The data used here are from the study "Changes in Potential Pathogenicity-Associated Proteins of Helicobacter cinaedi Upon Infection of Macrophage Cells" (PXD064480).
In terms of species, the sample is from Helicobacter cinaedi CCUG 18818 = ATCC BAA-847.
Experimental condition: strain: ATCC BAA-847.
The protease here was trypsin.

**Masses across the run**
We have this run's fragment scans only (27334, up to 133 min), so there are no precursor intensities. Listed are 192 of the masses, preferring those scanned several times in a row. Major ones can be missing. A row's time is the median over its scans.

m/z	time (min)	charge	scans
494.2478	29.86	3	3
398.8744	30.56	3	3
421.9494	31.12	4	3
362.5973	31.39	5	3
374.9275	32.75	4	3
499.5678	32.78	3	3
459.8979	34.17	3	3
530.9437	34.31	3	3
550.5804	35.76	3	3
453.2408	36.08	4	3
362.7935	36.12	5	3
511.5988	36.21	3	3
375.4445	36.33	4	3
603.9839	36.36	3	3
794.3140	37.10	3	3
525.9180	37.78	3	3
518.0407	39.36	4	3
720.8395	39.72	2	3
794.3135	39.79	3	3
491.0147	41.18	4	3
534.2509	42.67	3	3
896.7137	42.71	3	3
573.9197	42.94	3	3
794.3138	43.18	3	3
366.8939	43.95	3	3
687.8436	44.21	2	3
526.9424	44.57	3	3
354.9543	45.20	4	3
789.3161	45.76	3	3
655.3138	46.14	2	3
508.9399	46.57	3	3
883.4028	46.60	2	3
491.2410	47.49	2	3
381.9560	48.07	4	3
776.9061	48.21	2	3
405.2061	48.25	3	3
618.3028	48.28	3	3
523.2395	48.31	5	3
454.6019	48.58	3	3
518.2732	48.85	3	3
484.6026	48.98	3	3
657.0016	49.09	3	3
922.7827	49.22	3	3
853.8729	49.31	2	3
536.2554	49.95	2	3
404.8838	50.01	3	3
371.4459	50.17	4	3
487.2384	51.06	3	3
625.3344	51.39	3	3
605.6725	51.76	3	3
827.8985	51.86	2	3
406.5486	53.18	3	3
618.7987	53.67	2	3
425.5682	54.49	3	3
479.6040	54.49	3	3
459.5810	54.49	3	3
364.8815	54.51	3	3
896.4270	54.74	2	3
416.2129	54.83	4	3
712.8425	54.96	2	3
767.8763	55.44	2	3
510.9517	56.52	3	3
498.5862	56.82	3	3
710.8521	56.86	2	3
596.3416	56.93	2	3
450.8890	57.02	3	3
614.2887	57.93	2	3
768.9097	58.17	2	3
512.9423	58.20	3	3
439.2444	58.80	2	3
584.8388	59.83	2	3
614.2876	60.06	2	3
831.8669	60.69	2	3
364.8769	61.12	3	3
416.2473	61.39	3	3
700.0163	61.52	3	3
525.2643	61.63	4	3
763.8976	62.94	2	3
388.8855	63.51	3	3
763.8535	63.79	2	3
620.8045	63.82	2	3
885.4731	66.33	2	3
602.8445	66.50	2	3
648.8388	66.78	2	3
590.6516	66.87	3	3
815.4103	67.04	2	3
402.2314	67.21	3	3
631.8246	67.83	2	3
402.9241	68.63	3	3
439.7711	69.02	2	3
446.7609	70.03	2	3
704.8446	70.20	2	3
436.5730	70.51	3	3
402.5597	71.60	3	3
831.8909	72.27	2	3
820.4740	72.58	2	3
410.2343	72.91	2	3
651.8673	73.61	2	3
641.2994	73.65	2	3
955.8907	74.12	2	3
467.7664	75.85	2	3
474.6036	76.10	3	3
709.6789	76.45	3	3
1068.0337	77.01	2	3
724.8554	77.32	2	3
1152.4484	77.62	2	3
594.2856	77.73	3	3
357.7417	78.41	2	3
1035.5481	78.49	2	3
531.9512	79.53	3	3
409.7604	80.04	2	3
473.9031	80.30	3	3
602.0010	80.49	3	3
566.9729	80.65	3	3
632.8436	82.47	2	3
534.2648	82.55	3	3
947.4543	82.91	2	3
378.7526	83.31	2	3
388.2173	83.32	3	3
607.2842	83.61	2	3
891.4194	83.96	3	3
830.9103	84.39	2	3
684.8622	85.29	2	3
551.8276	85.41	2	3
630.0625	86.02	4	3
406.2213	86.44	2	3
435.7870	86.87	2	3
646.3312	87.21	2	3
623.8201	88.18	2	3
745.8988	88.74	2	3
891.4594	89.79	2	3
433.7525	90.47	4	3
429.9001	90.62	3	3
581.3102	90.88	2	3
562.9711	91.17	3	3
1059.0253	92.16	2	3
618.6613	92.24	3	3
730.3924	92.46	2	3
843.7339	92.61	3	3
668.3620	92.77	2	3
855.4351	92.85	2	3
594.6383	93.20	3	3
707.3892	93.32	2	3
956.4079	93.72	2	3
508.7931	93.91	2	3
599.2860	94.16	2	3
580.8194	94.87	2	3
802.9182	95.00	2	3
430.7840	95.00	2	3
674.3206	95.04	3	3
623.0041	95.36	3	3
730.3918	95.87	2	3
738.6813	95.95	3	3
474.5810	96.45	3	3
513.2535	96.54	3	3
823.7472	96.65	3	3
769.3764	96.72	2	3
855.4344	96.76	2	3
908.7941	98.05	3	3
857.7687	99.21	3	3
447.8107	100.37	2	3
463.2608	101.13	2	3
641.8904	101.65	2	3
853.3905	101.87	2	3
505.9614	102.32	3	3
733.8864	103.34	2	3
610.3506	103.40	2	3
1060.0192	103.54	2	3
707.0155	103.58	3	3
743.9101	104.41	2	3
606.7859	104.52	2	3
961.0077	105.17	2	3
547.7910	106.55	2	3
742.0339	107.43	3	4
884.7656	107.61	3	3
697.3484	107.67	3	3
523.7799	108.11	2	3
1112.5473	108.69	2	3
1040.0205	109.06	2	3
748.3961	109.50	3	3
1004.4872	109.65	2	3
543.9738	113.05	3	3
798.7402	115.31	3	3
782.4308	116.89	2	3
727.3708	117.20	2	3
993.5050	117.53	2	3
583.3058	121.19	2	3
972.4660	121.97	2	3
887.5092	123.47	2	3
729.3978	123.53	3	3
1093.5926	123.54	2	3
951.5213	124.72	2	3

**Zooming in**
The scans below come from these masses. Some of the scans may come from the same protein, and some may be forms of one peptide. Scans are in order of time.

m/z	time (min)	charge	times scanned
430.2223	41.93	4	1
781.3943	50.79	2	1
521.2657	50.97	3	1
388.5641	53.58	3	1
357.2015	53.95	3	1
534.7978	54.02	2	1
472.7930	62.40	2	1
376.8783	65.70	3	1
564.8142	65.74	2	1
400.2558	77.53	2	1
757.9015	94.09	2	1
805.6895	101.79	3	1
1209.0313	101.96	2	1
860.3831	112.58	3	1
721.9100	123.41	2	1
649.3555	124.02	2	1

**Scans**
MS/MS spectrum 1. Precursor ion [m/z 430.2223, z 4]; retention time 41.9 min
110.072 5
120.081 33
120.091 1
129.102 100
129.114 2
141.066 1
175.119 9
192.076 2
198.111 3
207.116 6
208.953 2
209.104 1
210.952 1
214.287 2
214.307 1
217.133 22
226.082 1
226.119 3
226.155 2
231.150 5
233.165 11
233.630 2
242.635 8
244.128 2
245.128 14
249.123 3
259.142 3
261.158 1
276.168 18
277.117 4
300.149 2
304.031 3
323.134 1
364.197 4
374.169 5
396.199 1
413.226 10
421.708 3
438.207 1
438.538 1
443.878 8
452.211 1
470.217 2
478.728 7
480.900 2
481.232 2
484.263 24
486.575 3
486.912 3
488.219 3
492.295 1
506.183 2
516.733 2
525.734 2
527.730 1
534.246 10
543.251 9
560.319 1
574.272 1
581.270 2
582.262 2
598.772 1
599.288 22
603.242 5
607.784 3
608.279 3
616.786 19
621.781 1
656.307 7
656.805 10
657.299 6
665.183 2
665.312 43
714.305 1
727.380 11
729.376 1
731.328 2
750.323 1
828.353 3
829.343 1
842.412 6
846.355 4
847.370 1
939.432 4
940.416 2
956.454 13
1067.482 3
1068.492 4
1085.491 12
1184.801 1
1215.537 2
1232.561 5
Best match: LFKPFENDKDAHTR
Reliability: very strong
Source protein: Arginine biosynthesis bifunctional protein ArgJ (argJ, A0AAI8QI19)
Annotation:
175.12: y1
276.17: y2
413.23: y3
207.12: y3++
484.26: y4
242.64: y4++
599.29: y5
300.15: y5++
727.38: y6
364.20: y6++
842.41: y7
421.71: y7++
956.45: y8
478.73: y8++
1085.49: y9
543.25: y9++
1232.56: y10
616.79: y10++
665.31: y11++
443.88: y11+++
486.58: y12+++
261.16: b2
259.14: y2-NH3
396.20: y3-NH3
198.11: y3-H2O++
233.63: y4-H2O++
582.26: y5-NH3
939.43: y8-NH3
470.22: y8-NH3++
1067.48: y9-H2O
534.25: y9-H2O++
1215.54: y10-NH3
607.78: y10-H2O++
608.28: y10-NH3++
656.31: y11-H2O++
656.81: y11-NH3++
233.17: a2
209.10: internal AH
217.13: internal PF-CO
226.16: internal KP
244.13: internal DK
245.13: internal PF
249.12: internal FE-CO
277.12: internal FE
374.17: internal PFE
603.24: internal PFEND
110.07: Imm-H
120.08: Imm-F
129.11: Imm-R
486.91: y12+++ isotope

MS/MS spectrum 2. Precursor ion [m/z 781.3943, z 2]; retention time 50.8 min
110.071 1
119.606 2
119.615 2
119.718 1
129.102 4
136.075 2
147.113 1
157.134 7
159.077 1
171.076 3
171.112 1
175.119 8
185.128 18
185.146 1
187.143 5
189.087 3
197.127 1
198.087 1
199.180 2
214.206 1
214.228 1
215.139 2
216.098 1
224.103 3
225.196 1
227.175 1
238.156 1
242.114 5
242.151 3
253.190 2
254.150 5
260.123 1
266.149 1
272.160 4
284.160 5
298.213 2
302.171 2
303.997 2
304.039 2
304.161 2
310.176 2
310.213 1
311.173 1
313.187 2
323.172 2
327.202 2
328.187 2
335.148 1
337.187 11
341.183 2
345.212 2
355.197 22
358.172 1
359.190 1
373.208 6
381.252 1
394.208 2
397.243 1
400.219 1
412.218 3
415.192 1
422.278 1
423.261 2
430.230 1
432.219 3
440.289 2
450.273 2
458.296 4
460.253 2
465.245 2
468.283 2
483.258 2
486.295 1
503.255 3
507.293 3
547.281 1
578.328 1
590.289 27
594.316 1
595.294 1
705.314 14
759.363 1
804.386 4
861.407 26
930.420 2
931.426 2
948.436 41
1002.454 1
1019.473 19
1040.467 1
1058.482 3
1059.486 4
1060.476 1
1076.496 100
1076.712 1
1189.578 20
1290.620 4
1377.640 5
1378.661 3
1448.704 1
Best match: IASTIGASGVDSAQER
Reliability: very strong
Source protein: Arginine biosynthesis bifunctional protein ArgJ (argJ, A0AAI8QI19)
Annotation:
175.12: y1
304.16: y2
432.22: y3
503.26: y4
590.29: y5
705.31: y6
804.39: y7
861.41: y8
948.44: y9
1019.47: y10
1076.50: y11
1189.58: y12
595.29: y12++
1290.62: y13
1448.70: y15
185.13: b2
272.16: b3
373.21: b4
486.30: b5
415.19: y3-NH3
930.42: y9-H2O
1002.45: y10-NH3
1058.48: y11-H2O
254.15: b3-H2O
355.20: b4-H2O
468.28: b5-H2O
157.13: a2
345.21: a4
458.30: a5
159.08: internal AS
171.08: internal ST-H2O
171.11: internal IG
187.14: internal TI-CO
189.09: internal ST
197.13: internal TI-H2O
198.09: internal GAS-H2O
215.14: internal TI
216.10: internal GAS
242.11: internal AST-H2O
242.15: internal IGA
260.12: internal AST
284.16: internal STI-H2O
302.17: internal STI
359.19: internal STIG
931.43: y9-H2O isotope

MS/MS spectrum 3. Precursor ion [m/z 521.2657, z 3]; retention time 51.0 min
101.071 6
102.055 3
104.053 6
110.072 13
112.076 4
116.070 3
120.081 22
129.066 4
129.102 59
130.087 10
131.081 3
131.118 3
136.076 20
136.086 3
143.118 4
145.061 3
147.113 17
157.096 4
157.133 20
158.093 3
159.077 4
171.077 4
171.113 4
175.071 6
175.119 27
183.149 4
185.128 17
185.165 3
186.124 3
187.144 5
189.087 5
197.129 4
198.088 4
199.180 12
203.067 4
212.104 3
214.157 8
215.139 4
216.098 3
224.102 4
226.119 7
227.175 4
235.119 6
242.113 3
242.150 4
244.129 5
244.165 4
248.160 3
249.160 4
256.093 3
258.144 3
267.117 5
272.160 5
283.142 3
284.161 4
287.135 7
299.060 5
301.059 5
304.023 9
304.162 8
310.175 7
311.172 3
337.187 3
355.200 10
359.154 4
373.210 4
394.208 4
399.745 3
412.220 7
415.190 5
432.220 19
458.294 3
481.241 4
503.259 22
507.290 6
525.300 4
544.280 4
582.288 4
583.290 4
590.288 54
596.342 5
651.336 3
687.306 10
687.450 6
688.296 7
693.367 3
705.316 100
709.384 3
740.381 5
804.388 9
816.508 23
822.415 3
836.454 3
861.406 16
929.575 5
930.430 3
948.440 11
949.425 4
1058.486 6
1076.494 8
Same neutral mass as scan 2, in a different charge state and at about the same time. Recurring here: that scan's y3, y4, y5, y6, y7, y8, y9 and y11.
Best match: IASTIGASGVDSAQER
Reliability: very strong
Source protein: Arginine biosynthesis bifunctional protein ArgJ (argJ, A0AAI8QI19)
Annotation:
175.12: y1
304.16: y2
432.22: y3
503.26: y4
590.29: y5
705.32: y6
804.39: y7
861.41: y8
948.44: y9
1076.49: y11
185.13: b2
272.16: b3
373.21: b4
158.09: y1-NH3
287.14: y2-NH3
415.19: y3-NH3
687.31: y6-H2O
688.30: y6-NH3
930.43: y9-H2O
1058.49: y11-H2O
355.20: b4-H2O
525.30: b6-H2O
596.34: b7-H2O
157.13: a2
244.17: a3
129.07: internal GA
129.10: internal GV-CO
131.08: internal AS-CO
143.12: internal IG-CO
145.06: internal SG
157.10: internal GV
159.08: internal AS
171.08: internal ST-H2O
171.11: internal IG
175.07: internal DS-CO
187.14: internal TI-CO
189.09: internal ST
197.13: internal TI-H2O
198.09: internal GAS-H2O
203.07: internal DS
215.14: internal TI
216.10: internal GAS
226.12: internal SGV-H2O
242.15: internal IGA
244.13: internal SGV
359.15: internal SGVD
101.07: Imm-Q
102.06: Imm-E

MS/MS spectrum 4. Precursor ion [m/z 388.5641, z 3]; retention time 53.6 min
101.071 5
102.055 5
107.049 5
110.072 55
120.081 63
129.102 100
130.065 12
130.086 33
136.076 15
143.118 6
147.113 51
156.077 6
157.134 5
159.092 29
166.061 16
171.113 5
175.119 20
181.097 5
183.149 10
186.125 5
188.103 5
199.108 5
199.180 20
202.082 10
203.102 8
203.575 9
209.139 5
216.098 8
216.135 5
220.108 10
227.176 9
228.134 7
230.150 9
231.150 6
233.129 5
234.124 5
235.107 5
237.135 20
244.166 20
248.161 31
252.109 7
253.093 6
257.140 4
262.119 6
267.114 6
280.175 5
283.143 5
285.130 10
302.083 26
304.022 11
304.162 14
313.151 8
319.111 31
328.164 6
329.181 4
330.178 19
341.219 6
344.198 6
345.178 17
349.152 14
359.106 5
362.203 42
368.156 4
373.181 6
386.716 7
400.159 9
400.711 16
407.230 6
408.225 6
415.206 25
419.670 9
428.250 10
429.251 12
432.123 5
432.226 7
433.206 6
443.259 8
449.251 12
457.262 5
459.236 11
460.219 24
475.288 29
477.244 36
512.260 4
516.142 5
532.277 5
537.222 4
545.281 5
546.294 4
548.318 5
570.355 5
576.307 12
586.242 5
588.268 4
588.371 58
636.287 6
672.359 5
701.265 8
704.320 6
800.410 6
Best match: KSNFVLINTK
Reliability: very strong
Source protein: Arginine biosynthesis bifunctional protein ArgJ (argJ, A0AAI8QI19)
Annotation:
147.11: y1
248.16: y2
362.20: y3
475.29: y4
588.37: y5
216.14: b2
330.18: b3
477.24: b4
576.31: b5
129.10: y1-H2O
130.09: y1-NH3
230.15: y2-H2O
345.18: y3-NH3
570.36: y5-H2O
199.11: b2-NH3
313.15: b3-NH3
459.24: b4-H2O
460.22: b4-NH3
449.25: a4
548.32: a5
329.18: internal INT
341.22: internal LIN
349.15: internal SNF
120.08: Imm-F

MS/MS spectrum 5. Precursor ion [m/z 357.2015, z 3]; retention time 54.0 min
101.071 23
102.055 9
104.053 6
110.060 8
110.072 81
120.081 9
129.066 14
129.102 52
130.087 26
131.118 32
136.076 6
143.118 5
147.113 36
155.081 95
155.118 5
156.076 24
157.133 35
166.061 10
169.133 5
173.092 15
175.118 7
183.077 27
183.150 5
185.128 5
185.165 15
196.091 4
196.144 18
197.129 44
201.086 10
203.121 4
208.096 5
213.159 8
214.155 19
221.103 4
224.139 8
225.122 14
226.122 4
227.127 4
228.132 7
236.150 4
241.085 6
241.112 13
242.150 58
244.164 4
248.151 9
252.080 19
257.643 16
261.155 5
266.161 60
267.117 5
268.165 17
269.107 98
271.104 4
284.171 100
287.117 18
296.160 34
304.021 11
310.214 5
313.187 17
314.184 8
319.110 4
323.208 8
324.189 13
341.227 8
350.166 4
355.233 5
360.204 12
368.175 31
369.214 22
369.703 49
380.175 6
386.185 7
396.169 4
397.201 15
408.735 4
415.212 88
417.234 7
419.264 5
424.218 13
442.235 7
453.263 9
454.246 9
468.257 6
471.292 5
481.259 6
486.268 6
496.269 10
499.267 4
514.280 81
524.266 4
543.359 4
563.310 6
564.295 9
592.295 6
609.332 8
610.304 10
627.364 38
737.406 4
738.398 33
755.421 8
Best match: EALQIVMHK via the M+1 peak
Reliability: very strong
Source protein: Arginine biosynthesis bifunctional protein ArgJ (argJ, A0AAI8QI19)
Annotation:
147.11: y1
284.17: y2
415.21: y3
514.28: y4
257.64: y4++
627.36: y5
314.18: y5++
755.42: y6
201.09: b2
129.10: y1-H2O
130.09: y1-NH3
266.16: y2-H2O
397.20: y3-H2O
496.27: y4-H2O
738.40: y6-NH3
369.70: y6-NH3++
183.08: b2-H2O
296.16: b3-H2O
424.22: b4-H2O
102.06: a1
173.09: a2
313.19: internal ALQ
355.23: internal LQI
368.18: internal VMH
481.26: internal IVMH
101.07: Imm-Q
104.05: Imm-M
110.07: Imm-H

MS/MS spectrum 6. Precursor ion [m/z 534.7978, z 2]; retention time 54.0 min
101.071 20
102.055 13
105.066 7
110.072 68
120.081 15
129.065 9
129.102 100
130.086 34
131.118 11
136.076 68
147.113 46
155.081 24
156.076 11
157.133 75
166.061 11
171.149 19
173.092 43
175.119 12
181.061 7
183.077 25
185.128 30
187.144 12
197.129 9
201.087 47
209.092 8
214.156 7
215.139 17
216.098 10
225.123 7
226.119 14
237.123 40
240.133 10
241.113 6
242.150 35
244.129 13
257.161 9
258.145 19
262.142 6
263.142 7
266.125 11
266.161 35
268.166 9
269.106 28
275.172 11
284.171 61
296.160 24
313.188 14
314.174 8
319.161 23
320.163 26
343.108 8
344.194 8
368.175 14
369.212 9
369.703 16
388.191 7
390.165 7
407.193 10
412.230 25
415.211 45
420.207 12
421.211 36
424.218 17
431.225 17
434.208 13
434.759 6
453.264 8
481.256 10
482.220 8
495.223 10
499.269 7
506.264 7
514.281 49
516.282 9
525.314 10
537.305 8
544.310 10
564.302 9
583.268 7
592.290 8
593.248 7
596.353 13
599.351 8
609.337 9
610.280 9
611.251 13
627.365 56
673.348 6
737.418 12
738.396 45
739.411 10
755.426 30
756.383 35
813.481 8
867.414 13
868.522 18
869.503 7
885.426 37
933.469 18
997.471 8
Best match: EALQIVMHK
Reliability: very strong
Source protein: Arginine biosynthesis bifunctional protein ArgJ (argJ, A0AAI8QI19)
Annotation:
147.11: y1
284.17: y2
415.21: y3
514.28: y4
627.37: y5
755.43: y6
868.52: y7
434.76: y7++
201.09: b2
314.17: b3
129.10: y1-H2O
130.09: y1-NH3
266.16: y2-H2O
738.40: y6-NH3
369.70: y6-NH3++
183.08: b2-H2O
296.16: b3-H2O
424.22: b4-H2O
537.31: b5-H2O
102.06: a1
173.09: a2
313.19: internal ALQ
368.18: internal VMH
481.26: internal IVMH
101.07: Imm-Q
110.07: Imm-H

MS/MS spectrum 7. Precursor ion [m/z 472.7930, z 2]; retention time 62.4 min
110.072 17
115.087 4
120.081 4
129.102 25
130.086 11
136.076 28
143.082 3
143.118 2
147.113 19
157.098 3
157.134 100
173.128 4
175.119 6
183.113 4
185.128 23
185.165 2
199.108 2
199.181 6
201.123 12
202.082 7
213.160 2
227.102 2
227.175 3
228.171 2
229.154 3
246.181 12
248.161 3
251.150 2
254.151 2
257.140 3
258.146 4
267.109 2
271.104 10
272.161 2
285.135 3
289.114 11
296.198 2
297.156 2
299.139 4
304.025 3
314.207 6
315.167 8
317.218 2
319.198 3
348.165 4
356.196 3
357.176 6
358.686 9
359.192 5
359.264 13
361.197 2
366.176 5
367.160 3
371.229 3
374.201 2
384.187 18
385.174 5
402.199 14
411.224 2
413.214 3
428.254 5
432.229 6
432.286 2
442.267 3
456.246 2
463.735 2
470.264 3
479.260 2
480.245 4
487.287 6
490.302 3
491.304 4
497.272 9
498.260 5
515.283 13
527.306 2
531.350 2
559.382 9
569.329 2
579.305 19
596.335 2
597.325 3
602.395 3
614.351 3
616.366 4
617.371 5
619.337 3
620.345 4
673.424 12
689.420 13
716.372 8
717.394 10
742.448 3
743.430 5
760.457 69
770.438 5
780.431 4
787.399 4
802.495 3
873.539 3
Best match: ALSNSLLVK
Reliability: very strong
Source protein: Arginine biosynthesis bifunctional protein ArgJ (argJ, A0AAI8QI19)
Annotation:
147.11: y1
246.18: y2
359.26: y3
559.38: y5
673.42: y6
760.46: y7
873.54: y8
185.13: b2
272.16: b3
129.10: y1-H2O
130.09: y1-NH3
228.17: y2-H2O
229.15: y2-NH3
742.45: y7-H2O
743.43: y7-NH3
254.15: b3-H2O
157.13: a2
271.10: internal SNS-H2O
289.11: internal SNS
296.20: internal SLL-H2O
297.16: internal LSN-H2O
314.21: internal SLL
315.17: internal LSN
402.20: internal LSNS
428.25: internal NSLL

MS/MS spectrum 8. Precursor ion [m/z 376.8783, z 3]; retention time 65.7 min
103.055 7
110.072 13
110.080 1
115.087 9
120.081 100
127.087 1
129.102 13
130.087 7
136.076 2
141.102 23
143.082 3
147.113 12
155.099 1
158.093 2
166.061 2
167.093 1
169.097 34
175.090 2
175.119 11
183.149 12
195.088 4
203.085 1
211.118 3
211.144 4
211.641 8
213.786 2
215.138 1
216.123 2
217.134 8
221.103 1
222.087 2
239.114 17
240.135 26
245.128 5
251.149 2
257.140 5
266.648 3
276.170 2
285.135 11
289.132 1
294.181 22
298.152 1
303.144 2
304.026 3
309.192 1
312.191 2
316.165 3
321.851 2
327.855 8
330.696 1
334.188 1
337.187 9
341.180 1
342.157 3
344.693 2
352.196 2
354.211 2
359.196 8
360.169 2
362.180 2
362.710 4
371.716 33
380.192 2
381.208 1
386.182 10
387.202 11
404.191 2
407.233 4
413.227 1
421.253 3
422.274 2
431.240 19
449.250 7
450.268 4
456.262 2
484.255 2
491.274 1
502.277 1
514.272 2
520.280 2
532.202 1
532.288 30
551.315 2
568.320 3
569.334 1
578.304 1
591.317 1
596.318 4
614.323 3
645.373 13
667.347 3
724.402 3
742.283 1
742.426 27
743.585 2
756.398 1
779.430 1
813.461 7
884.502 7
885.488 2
Best match: FPAAPITHFK
Reliability: very strong
Source protein: Arginine biosynthesis bifunctional protein ArgJ (argJ, A0AAI8QI19)
Annotation:
147.11: y1
294.18: y2
431.24: y3
216.12: y3++
532.29: y4
266.65: y4++
645.37: y5
742.43: y6
371.72: y6++
813.46: y7
407.23: y7++
884.50: y8
327.86: y9+++
245.13: b2
316.17: b3
387.20: b4
484.26: b5
129.10: y1-H2O
130.09: y1-NH3
276.17: y2-H2O
413.23: y3-H2O
514.27: y4-H2O
362.71: y6-H2O++
298.15: b3-H2O
217.13: a2
456.26: a5
115.09: internal AA-CO
141.10: internal PA-CO
143.08: internal AA
169.10: internal PA
183.15: internal PI-CO
211.12: internal TH-CO
211.14: internal PI
215.14: internal IT
221.10: internal TH-H2O
239.11: internal TH
240.14: internal PAA
257.14: internal HF-CO
285.14: internal HF
312.19: internal PIT
334.19: internal ITH-H2O
337.19: internal PAAP
352.20: internal ITH
386.18: internal THF
449.25: internal PITH
450.27: internal PAAPI
551.32: internal PAAPIT
596.32: internal PITHF
110.07: Imm-H
120.08: Imm-F

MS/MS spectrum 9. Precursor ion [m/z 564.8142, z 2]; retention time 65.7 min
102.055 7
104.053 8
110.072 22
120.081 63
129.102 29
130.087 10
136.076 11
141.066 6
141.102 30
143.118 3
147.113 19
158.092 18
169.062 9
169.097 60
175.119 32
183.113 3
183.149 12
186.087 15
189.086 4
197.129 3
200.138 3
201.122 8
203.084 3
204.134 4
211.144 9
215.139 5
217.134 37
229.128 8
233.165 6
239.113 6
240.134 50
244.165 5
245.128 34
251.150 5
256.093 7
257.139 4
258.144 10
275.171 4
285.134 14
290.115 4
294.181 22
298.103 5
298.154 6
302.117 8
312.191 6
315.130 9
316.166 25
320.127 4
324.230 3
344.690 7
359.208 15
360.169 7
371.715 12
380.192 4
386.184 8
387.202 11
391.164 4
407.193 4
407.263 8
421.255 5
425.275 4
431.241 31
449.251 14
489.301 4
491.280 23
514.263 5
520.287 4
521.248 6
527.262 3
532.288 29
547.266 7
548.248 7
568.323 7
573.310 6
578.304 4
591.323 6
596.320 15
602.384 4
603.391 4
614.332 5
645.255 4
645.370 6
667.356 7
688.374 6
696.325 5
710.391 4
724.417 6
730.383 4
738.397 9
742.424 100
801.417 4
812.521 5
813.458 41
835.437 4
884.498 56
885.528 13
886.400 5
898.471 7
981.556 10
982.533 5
The same neutral mass as scan 8, in a different charge state and at about the same time. Shared peaks include that scan's y2, y3, y4, y5, y6, y6++, y7 and y8.
Best match: FPAAPITHFK
Reliability: very strong
Source protein: Arginine biosynthesis bifunctional protein ArgJ (argJ, A0AAI8QI19)
Annotation:
147.11: y1
294.18: y2
431.24: y3
532.29: y4
645.37: y5
742.42: y6
371.72: y6++
813.46: y7
884.50: y8
981.56: y9
491.28: y9++
245.13: b2
316.17: b3
387.20: b4
835.44: b8
129.10: y1-H2O
130.09: y1-NH3
724.42: y6-H2O
298.15: b3-H2O
217.13: a2
359.21: a4
141.10: internal PA-CO
169.10: internal PA
183.15: internal PI-CO
197.13: internal IT-H2O
211.14: internal PI
215.14: internal IT
239.11: internal TH
240.13: internal PAA
257.14: internal HF-CO
285.13: internal HF
312.19: internal PIT
386.18: internal THF
449.25: internal PITH
596.32: internal PITHF
110.07: Imm-H
120.08: Imm-F
Probably mixed in: NAEPILTIQK/2 at m/z 563.83, with b2 186.09, y2 275.17, b3 315.13, y4 489.30, y5 602.38, y7 812.52

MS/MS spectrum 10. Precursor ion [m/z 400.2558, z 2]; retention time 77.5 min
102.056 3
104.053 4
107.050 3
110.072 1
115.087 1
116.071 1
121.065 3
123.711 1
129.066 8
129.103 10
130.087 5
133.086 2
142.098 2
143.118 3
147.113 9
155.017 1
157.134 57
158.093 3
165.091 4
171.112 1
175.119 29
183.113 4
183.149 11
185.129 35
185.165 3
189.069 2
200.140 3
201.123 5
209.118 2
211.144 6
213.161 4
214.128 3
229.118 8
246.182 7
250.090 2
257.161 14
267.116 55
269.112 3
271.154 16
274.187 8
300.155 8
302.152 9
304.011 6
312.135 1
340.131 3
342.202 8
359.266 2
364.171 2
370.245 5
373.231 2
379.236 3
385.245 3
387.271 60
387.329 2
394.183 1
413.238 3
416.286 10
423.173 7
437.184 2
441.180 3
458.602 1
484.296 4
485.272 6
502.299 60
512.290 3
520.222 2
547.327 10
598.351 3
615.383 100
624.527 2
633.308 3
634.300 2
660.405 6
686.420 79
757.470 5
Best match: LALDIVR
Reliability: very strong
Source protein: Arginine biosynthesis bifunctional protein ArgJ (argJ, A0AAI8QI19)
Annotation:
175.12: y1
274.19: y2
387.27: y3
502.30: y4
615.38: y5
686.42: y6
185.13: b2
413.24: b4
158.09: y1-NH3
257.16: y2-NH3
370.25: y3-NH3
485.27: y4-NH3
598.35: y5-NH3
157.13: a2
385.25: a4
185.17: internal IV-CO
201.12: internal LD-CO
213.16: internal IV
229.12: internal LD
300.16: internal ALD
342.20: internal LDI

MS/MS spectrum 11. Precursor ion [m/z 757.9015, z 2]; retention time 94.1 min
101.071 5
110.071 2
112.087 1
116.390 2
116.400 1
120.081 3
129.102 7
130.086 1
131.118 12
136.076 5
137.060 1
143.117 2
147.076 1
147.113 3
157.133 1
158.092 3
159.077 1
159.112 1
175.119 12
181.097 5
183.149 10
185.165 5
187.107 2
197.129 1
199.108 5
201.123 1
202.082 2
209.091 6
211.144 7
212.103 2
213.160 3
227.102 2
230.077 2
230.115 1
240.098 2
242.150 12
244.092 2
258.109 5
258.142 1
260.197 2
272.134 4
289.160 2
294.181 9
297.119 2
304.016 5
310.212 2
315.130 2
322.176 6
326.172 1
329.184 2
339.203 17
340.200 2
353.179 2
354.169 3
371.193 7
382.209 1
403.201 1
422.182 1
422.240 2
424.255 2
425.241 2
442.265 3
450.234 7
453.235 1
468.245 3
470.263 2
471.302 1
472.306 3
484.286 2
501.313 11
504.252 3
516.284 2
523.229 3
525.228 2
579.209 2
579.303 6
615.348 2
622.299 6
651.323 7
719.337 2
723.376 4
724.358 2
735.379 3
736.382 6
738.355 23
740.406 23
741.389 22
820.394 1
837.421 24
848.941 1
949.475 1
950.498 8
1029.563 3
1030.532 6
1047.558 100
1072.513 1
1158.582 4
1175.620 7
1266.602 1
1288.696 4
Best match: EPLQPIVSFTNNR
Reliability: very strong
Source protein: Arginine biosynthesis bifunctional protein ArgJ (argJ, A0AAI8QI19)
Annotation:
175.12: y1
289.16: y2
403.20: y3
504.25: y4
651.32: y5
738.36: y6
837.42: y7
950.50: y8
1047.56: y9
1175.62: y10
1288.70: y11
227.10: b2
468.25: b4
158.09: y1-NH3
272.13: y2-NH3
820.39: y7-NH3
1029.56: y9-H2O
1030.53: y9-NH3
1158.58: y10-NH3
579.30: y10-H2O++
209.09: b2-H2O
322.18: b3-H2O
450.23: b4-H2O
199.11: a2
159.11: internal VS-CO
183.15: internal PL-CO
185.17: internal IV-CO
187.11: internal VS
211.14: internal PL
213.16: internal IV
242.15: internal LQ
310.21: internal PIV
339.20: internal PLQ
101.07: Imm-Q
112.09: Imm-R-NH3
120.08: Imm-F

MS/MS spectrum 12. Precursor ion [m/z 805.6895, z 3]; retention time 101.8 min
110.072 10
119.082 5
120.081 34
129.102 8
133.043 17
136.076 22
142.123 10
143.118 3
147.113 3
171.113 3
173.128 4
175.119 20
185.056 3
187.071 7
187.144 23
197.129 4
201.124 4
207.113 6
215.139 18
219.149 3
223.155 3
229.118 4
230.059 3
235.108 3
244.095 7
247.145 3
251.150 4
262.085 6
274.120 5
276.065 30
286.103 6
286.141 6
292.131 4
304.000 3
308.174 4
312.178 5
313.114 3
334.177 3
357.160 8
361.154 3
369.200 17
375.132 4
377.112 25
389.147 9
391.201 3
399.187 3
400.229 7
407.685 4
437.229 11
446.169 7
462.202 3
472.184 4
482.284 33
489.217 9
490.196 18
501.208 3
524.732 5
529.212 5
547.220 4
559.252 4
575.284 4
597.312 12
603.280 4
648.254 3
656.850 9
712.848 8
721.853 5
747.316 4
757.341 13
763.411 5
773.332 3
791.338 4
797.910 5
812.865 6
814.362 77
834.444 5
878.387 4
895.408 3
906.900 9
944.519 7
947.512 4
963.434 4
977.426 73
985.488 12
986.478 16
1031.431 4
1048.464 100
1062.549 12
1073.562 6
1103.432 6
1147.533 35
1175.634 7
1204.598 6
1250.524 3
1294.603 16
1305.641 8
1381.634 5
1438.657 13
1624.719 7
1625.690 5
Best match: ITC[Carbamidomethyl]DLGMGEGSFVAYGC[Carbamidomethyl]DLGHR
Reliability: very strong
Source protein: Arginine biosynthesis bifunctional protein ArgJ (argJ, A0AAI8QI19)
Annotation:
175.12: y1
312.18: y2
369.20: y3
482.28: y4
597.31: y5
757.34: y6
814.36: y7
407.69: y7++
489.22: y8++
1048.46: y9
524.73: y9++
1147.53: y10
1294.60: y11
1381.63: y12
1624.72: y15
812.87: y15++
878.39: y16++
906.90: y17++
963.43: y18++
215.14: b2
490.20: b4
603.28: b5
791.34: b7
1031.43: y9-NH3
197.13: b2-H2O
357.16: b3-H2O
472.18: b4-H2O
773.33: b7-H2O
1250.52: b12-H2O
187.14: a2
462.20: a4
575.28: a5
143.12: internal LG-CO
171.11: internal LG
187.07: internal GE
201.12: internal DL-CO
207.11: internal SF-CO
219.15: internal FV-CO
229.12: internal DL
235.11: internal SF
244.10: internal GEG
247.15: internal FV
262.09: internal TC[Carbamidomethyl]
274.12: internal GSF-H2O
276.07: internal C[Carbamidomethyl]D
286.14: internal DLG
292.13: internal GSF
308.17: internal LGH
334.18: internal SFV
375.13: internal GMGE
377.11: internal TC[Carbamidomethyl]D
389.15: internal C[Carbamidomethyl]DL
446.17: internal C[Carbamidomethyl]DLG
110.07: Imm-H
120.08: Imm-F
133.04: Imm-C(cam)
136.08: Imm-Y

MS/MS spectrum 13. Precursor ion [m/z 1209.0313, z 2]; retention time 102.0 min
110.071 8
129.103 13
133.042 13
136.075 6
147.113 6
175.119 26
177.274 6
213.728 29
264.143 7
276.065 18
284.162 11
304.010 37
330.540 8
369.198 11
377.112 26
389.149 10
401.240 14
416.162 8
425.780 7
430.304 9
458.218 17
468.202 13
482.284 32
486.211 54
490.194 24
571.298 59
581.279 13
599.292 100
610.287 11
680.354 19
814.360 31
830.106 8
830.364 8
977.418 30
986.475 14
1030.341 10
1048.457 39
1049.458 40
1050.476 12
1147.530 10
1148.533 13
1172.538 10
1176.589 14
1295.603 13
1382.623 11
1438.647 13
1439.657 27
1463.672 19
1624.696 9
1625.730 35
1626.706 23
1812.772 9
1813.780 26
Best match: ITC[Carbamidomethyl]DLGMGEGSFVAYGC[Carbamidomethyl]DLGHR via the M+2 peak
Reliability: very strong
Source protein: Arginine biosynthesis bifunctional protein ArgJ (argJ, A0AAI8QI19)
Annotation:
175.12: y1
369.20: y3
482.28: y4
814.36: y7
1048.46: y9
1147.53: y10
1624.70: y15
1812.77: y17
490.19: b4
977.42: b9
1438.65: b14
830.36: b8-H2O
377.11: internal TC[Carbamidomethyl]D
389.15: internal C[Carbamidomethyl]DL
110.07: Imm-H
133.04: Imm-C(cam)
136.08: Imm-Y
1049.46: y9 isotope
1148.53: y10 isotope
1439.66: b14 isotope
1813.78: y17 isotope

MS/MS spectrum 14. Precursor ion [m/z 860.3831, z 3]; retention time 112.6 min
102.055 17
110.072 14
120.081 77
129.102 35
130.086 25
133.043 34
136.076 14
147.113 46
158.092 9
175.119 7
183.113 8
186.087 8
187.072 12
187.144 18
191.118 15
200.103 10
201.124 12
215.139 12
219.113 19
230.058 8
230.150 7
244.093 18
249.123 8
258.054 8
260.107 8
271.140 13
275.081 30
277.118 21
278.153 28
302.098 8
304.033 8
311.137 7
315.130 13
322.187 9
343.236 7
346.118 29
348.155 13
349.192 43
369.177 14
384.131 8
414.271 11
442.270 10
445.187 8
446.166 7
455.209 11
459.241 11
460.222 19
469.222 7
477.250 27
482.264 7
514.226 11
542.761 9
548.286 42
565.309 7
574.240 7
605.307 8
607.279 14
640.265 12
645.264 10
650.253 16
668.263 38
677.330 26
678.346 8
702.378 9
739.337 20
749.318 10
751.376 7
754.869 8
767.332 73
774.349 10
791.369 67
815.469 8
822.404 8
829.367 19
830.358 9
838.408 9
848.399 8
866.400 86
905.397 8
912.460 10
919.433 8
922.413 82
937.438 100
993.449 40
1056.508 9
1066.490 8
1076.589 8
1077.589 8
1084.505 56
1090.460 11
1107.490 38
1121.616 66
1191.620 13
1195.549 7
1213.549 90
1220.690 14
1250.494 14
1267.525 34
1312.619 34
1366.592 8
Best match: DGEGATHVVAFEVC[Carbamidomethyl]NAMNEAQAMK
Reliability: very strong
Source protein: Arginine biosynthesis bifunctional protein ArgJ (argJ, A0AAI8QI19)
Annotation:
147.11: y1
278.15: y2
349.19: y3
477.25: y4
548.29: y5
677.33: y6
791.37: y7
922.41: y8
993.45: y9
1107.49: y10
1267.53: y11
1366.59: y12
302.10: b3
668.26: b7
767.33: b8
866.40: b9
937.44: b10
469.22: b10++
1084.51: b11
542.76: b11++
1213.55: b12
607.28: b12++
1312.62: b13
829.37: b16++
129.10: y1-H2O
130.09: y1-NH3
459.24: y4-H2O
460.22: y4-NH3
774.35: y7-NH3
1090.46: y10-NH3
1250.49: y11-NH3
650.25: b7-H2O
749.32: b8-H2O
919.43: b10-H2O
1066.49: b11-H2O
1195.55: b12-H2O
640.27: a7
739.34: a8
838.41: a9
1056.51: a11
158.09: internal NA-CO
186.09: internal NA
187.07: internal GE
191.12: internal AF-CO
200.10: internal AQ
219.11: internal AF
244.09: internal NE
249.12: internal FE-CO
260.11: internal VC[Carbamidomethyl]
271.14: internal AQA
275.08: internal C[Carbamidomethyl]N
277.12: internal FE
315.13: internal NEA
346.12: internal C[Carbamidomethyl]NA
348.16: internal AFE
445.19: internal VC[Carbamidomethyl]NA
102.06: Imm-E
110.07: Imm-H
120.08: Imm-F
133.04: Imm-C(cam)

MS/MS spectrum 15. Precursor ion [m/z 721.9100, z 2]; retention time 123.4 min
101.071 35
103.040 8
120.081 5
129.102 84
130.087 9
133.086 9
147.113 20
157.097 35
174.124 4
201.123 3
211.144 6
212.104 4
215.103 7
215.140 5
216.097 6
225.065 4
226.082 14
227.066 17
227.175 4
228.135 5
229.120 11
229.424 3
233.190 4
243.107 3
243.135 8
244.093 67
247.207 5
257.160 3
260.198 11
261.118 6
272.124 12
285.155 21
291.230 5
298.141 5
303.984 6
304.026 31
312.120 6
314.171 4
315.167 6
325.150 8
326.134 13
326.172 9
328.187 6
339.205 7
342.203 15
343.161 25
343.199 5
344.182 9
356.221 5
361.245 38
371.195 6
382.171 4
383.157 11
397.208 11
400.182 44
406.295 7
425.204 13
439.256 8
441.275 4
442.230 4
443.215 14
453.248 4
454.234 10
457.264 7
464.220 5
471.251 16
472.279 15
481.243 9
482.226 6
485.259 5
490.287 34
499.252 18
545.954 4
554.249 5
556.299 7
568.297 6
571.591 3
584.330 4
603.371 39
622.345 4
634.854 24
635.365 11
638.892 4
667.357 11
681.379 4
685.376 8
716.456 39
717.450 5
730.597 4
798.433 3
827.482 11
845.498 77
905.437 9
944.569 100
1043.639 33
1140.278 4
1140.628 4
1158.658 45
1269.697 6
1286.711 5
Best match: GVQDVVEILETLK
Reliability: very strong
Source protein: Arginine biosynthesis bifunctional protein ArgJ (argJ, A0AAI8QI19)
Annotation:
147.11: y1
260.20: y2
361.25: y3
490.29: y4
603.37: y5
716.46: y6
845.50: y7
944.57: y8
1043.64: y9
1158.66: y10
1286.71: y11
157.10: b2
285.16: b3
400.18: b4
499.25: b5
130.09: y1-NH3
472.28: y4-H2O
827.48: y7-H2O
1269.70: y11-NH3
634.85: y11-H2O++
382.17: b4-H2O
383.16: b4-NH3
481.24: b5-H2O
482.23: b5-NH3
129.10: a2
257.16: a3
201.12: internal VE-CO
215.10: internal DV
215.14: internal TL
216.10: internal QD-CO
227.18: internal IL
228.14: internal VQ
229.12: internal VE
243.14: internal EI
244.09: internal QD
314.17: internal DVV
326.17: internal LET-H2O
328.19: internal VVE
342.20: internal VEI
343.16: internal VQD
344.18: internal LET
356.22: internal EIL
442.23: internal VQDV
443.22: internal DVVE
457.26: internal ILET
485.26: internal EILE
101.07: Imm-Q

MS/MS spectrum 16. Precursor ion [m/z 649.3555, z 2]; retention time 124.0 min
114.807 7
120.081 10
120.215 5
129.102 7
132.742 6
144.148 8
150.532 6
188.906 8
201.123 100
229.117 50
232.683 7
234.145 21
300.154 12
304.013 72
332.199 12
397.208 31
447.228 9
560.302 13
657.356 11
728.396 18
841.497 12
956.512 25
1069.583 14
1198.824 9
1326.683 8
Best match: DLLDIAFLYSK
Reliability: very strong
Source protein: Arginine biosynthesis bifunctional protein ArgJ (argJ, A0AAI8QI19)
Annotation:
234.15: y2
397.21: y3
657.36: y5
728.40: y6
841.50: y7
956.51: y8
1069.58: y9
229.12: b2
129.10: y1-H2O
201.12: a2
300.15: internal DIA
332.20: internal IAF
120.08: Imm-F

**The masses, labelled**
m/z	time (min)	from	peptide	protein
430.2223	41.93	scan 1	LFKPFENDKDAHTR	argJ
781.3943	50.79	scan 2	IASTIGASGVDSAQER	argJ
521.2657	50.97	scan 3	IASTIGASGVDSAQER	argJ
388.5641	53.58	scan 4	KSNFVLINTK	argJ
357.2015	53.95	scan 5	EALQIVMHK via the M+1 peak	argJ
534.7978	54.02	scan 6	EALQIVMHK	argJ
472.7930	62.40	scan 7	ALSNSLLVK	argJ
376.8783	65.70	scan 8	FPAAPITHFK	argJ
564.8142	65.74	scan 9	FPAAPITHFK	argJ
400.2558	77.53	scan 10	LALDIVR	argJ
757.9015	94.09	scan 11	EPLQPIVSFTNNR	argJ
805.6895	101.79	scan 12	ITC[Carbamidomethyl]DLGMGEGSFVAYGC[Carbamidomethyl]DLGHR	argJ
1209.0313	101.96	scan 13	ITC[Carbamidomethyl]DLGMGEGSFVAYGC[Carbamidomethyl]DLGHR via the M+2 peak	argJ
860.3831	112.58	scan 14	DGEGATHVVAFEVC[Carbamidomethyl]NAMNEAQAMK	argJ
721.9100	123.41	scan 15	GVQDVVEILETLK	argJ
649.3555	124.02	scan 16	DLLDIAFLYSK	argJ

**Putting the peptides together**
- Scans 1, 2, 3, 4, 5, 6, 7, 8, 9, 10, 11, 12, 13, 14, 15 and 16: 12 peptides of Arginine biosynthesis bifunctional protein ArgJ (argJ, A0AAI8QI19). These scans cover residues 35-68, 75-84, 94-106, 138-151, 256-295, 299-307, 320-335 and 372-393 of its 403 residues.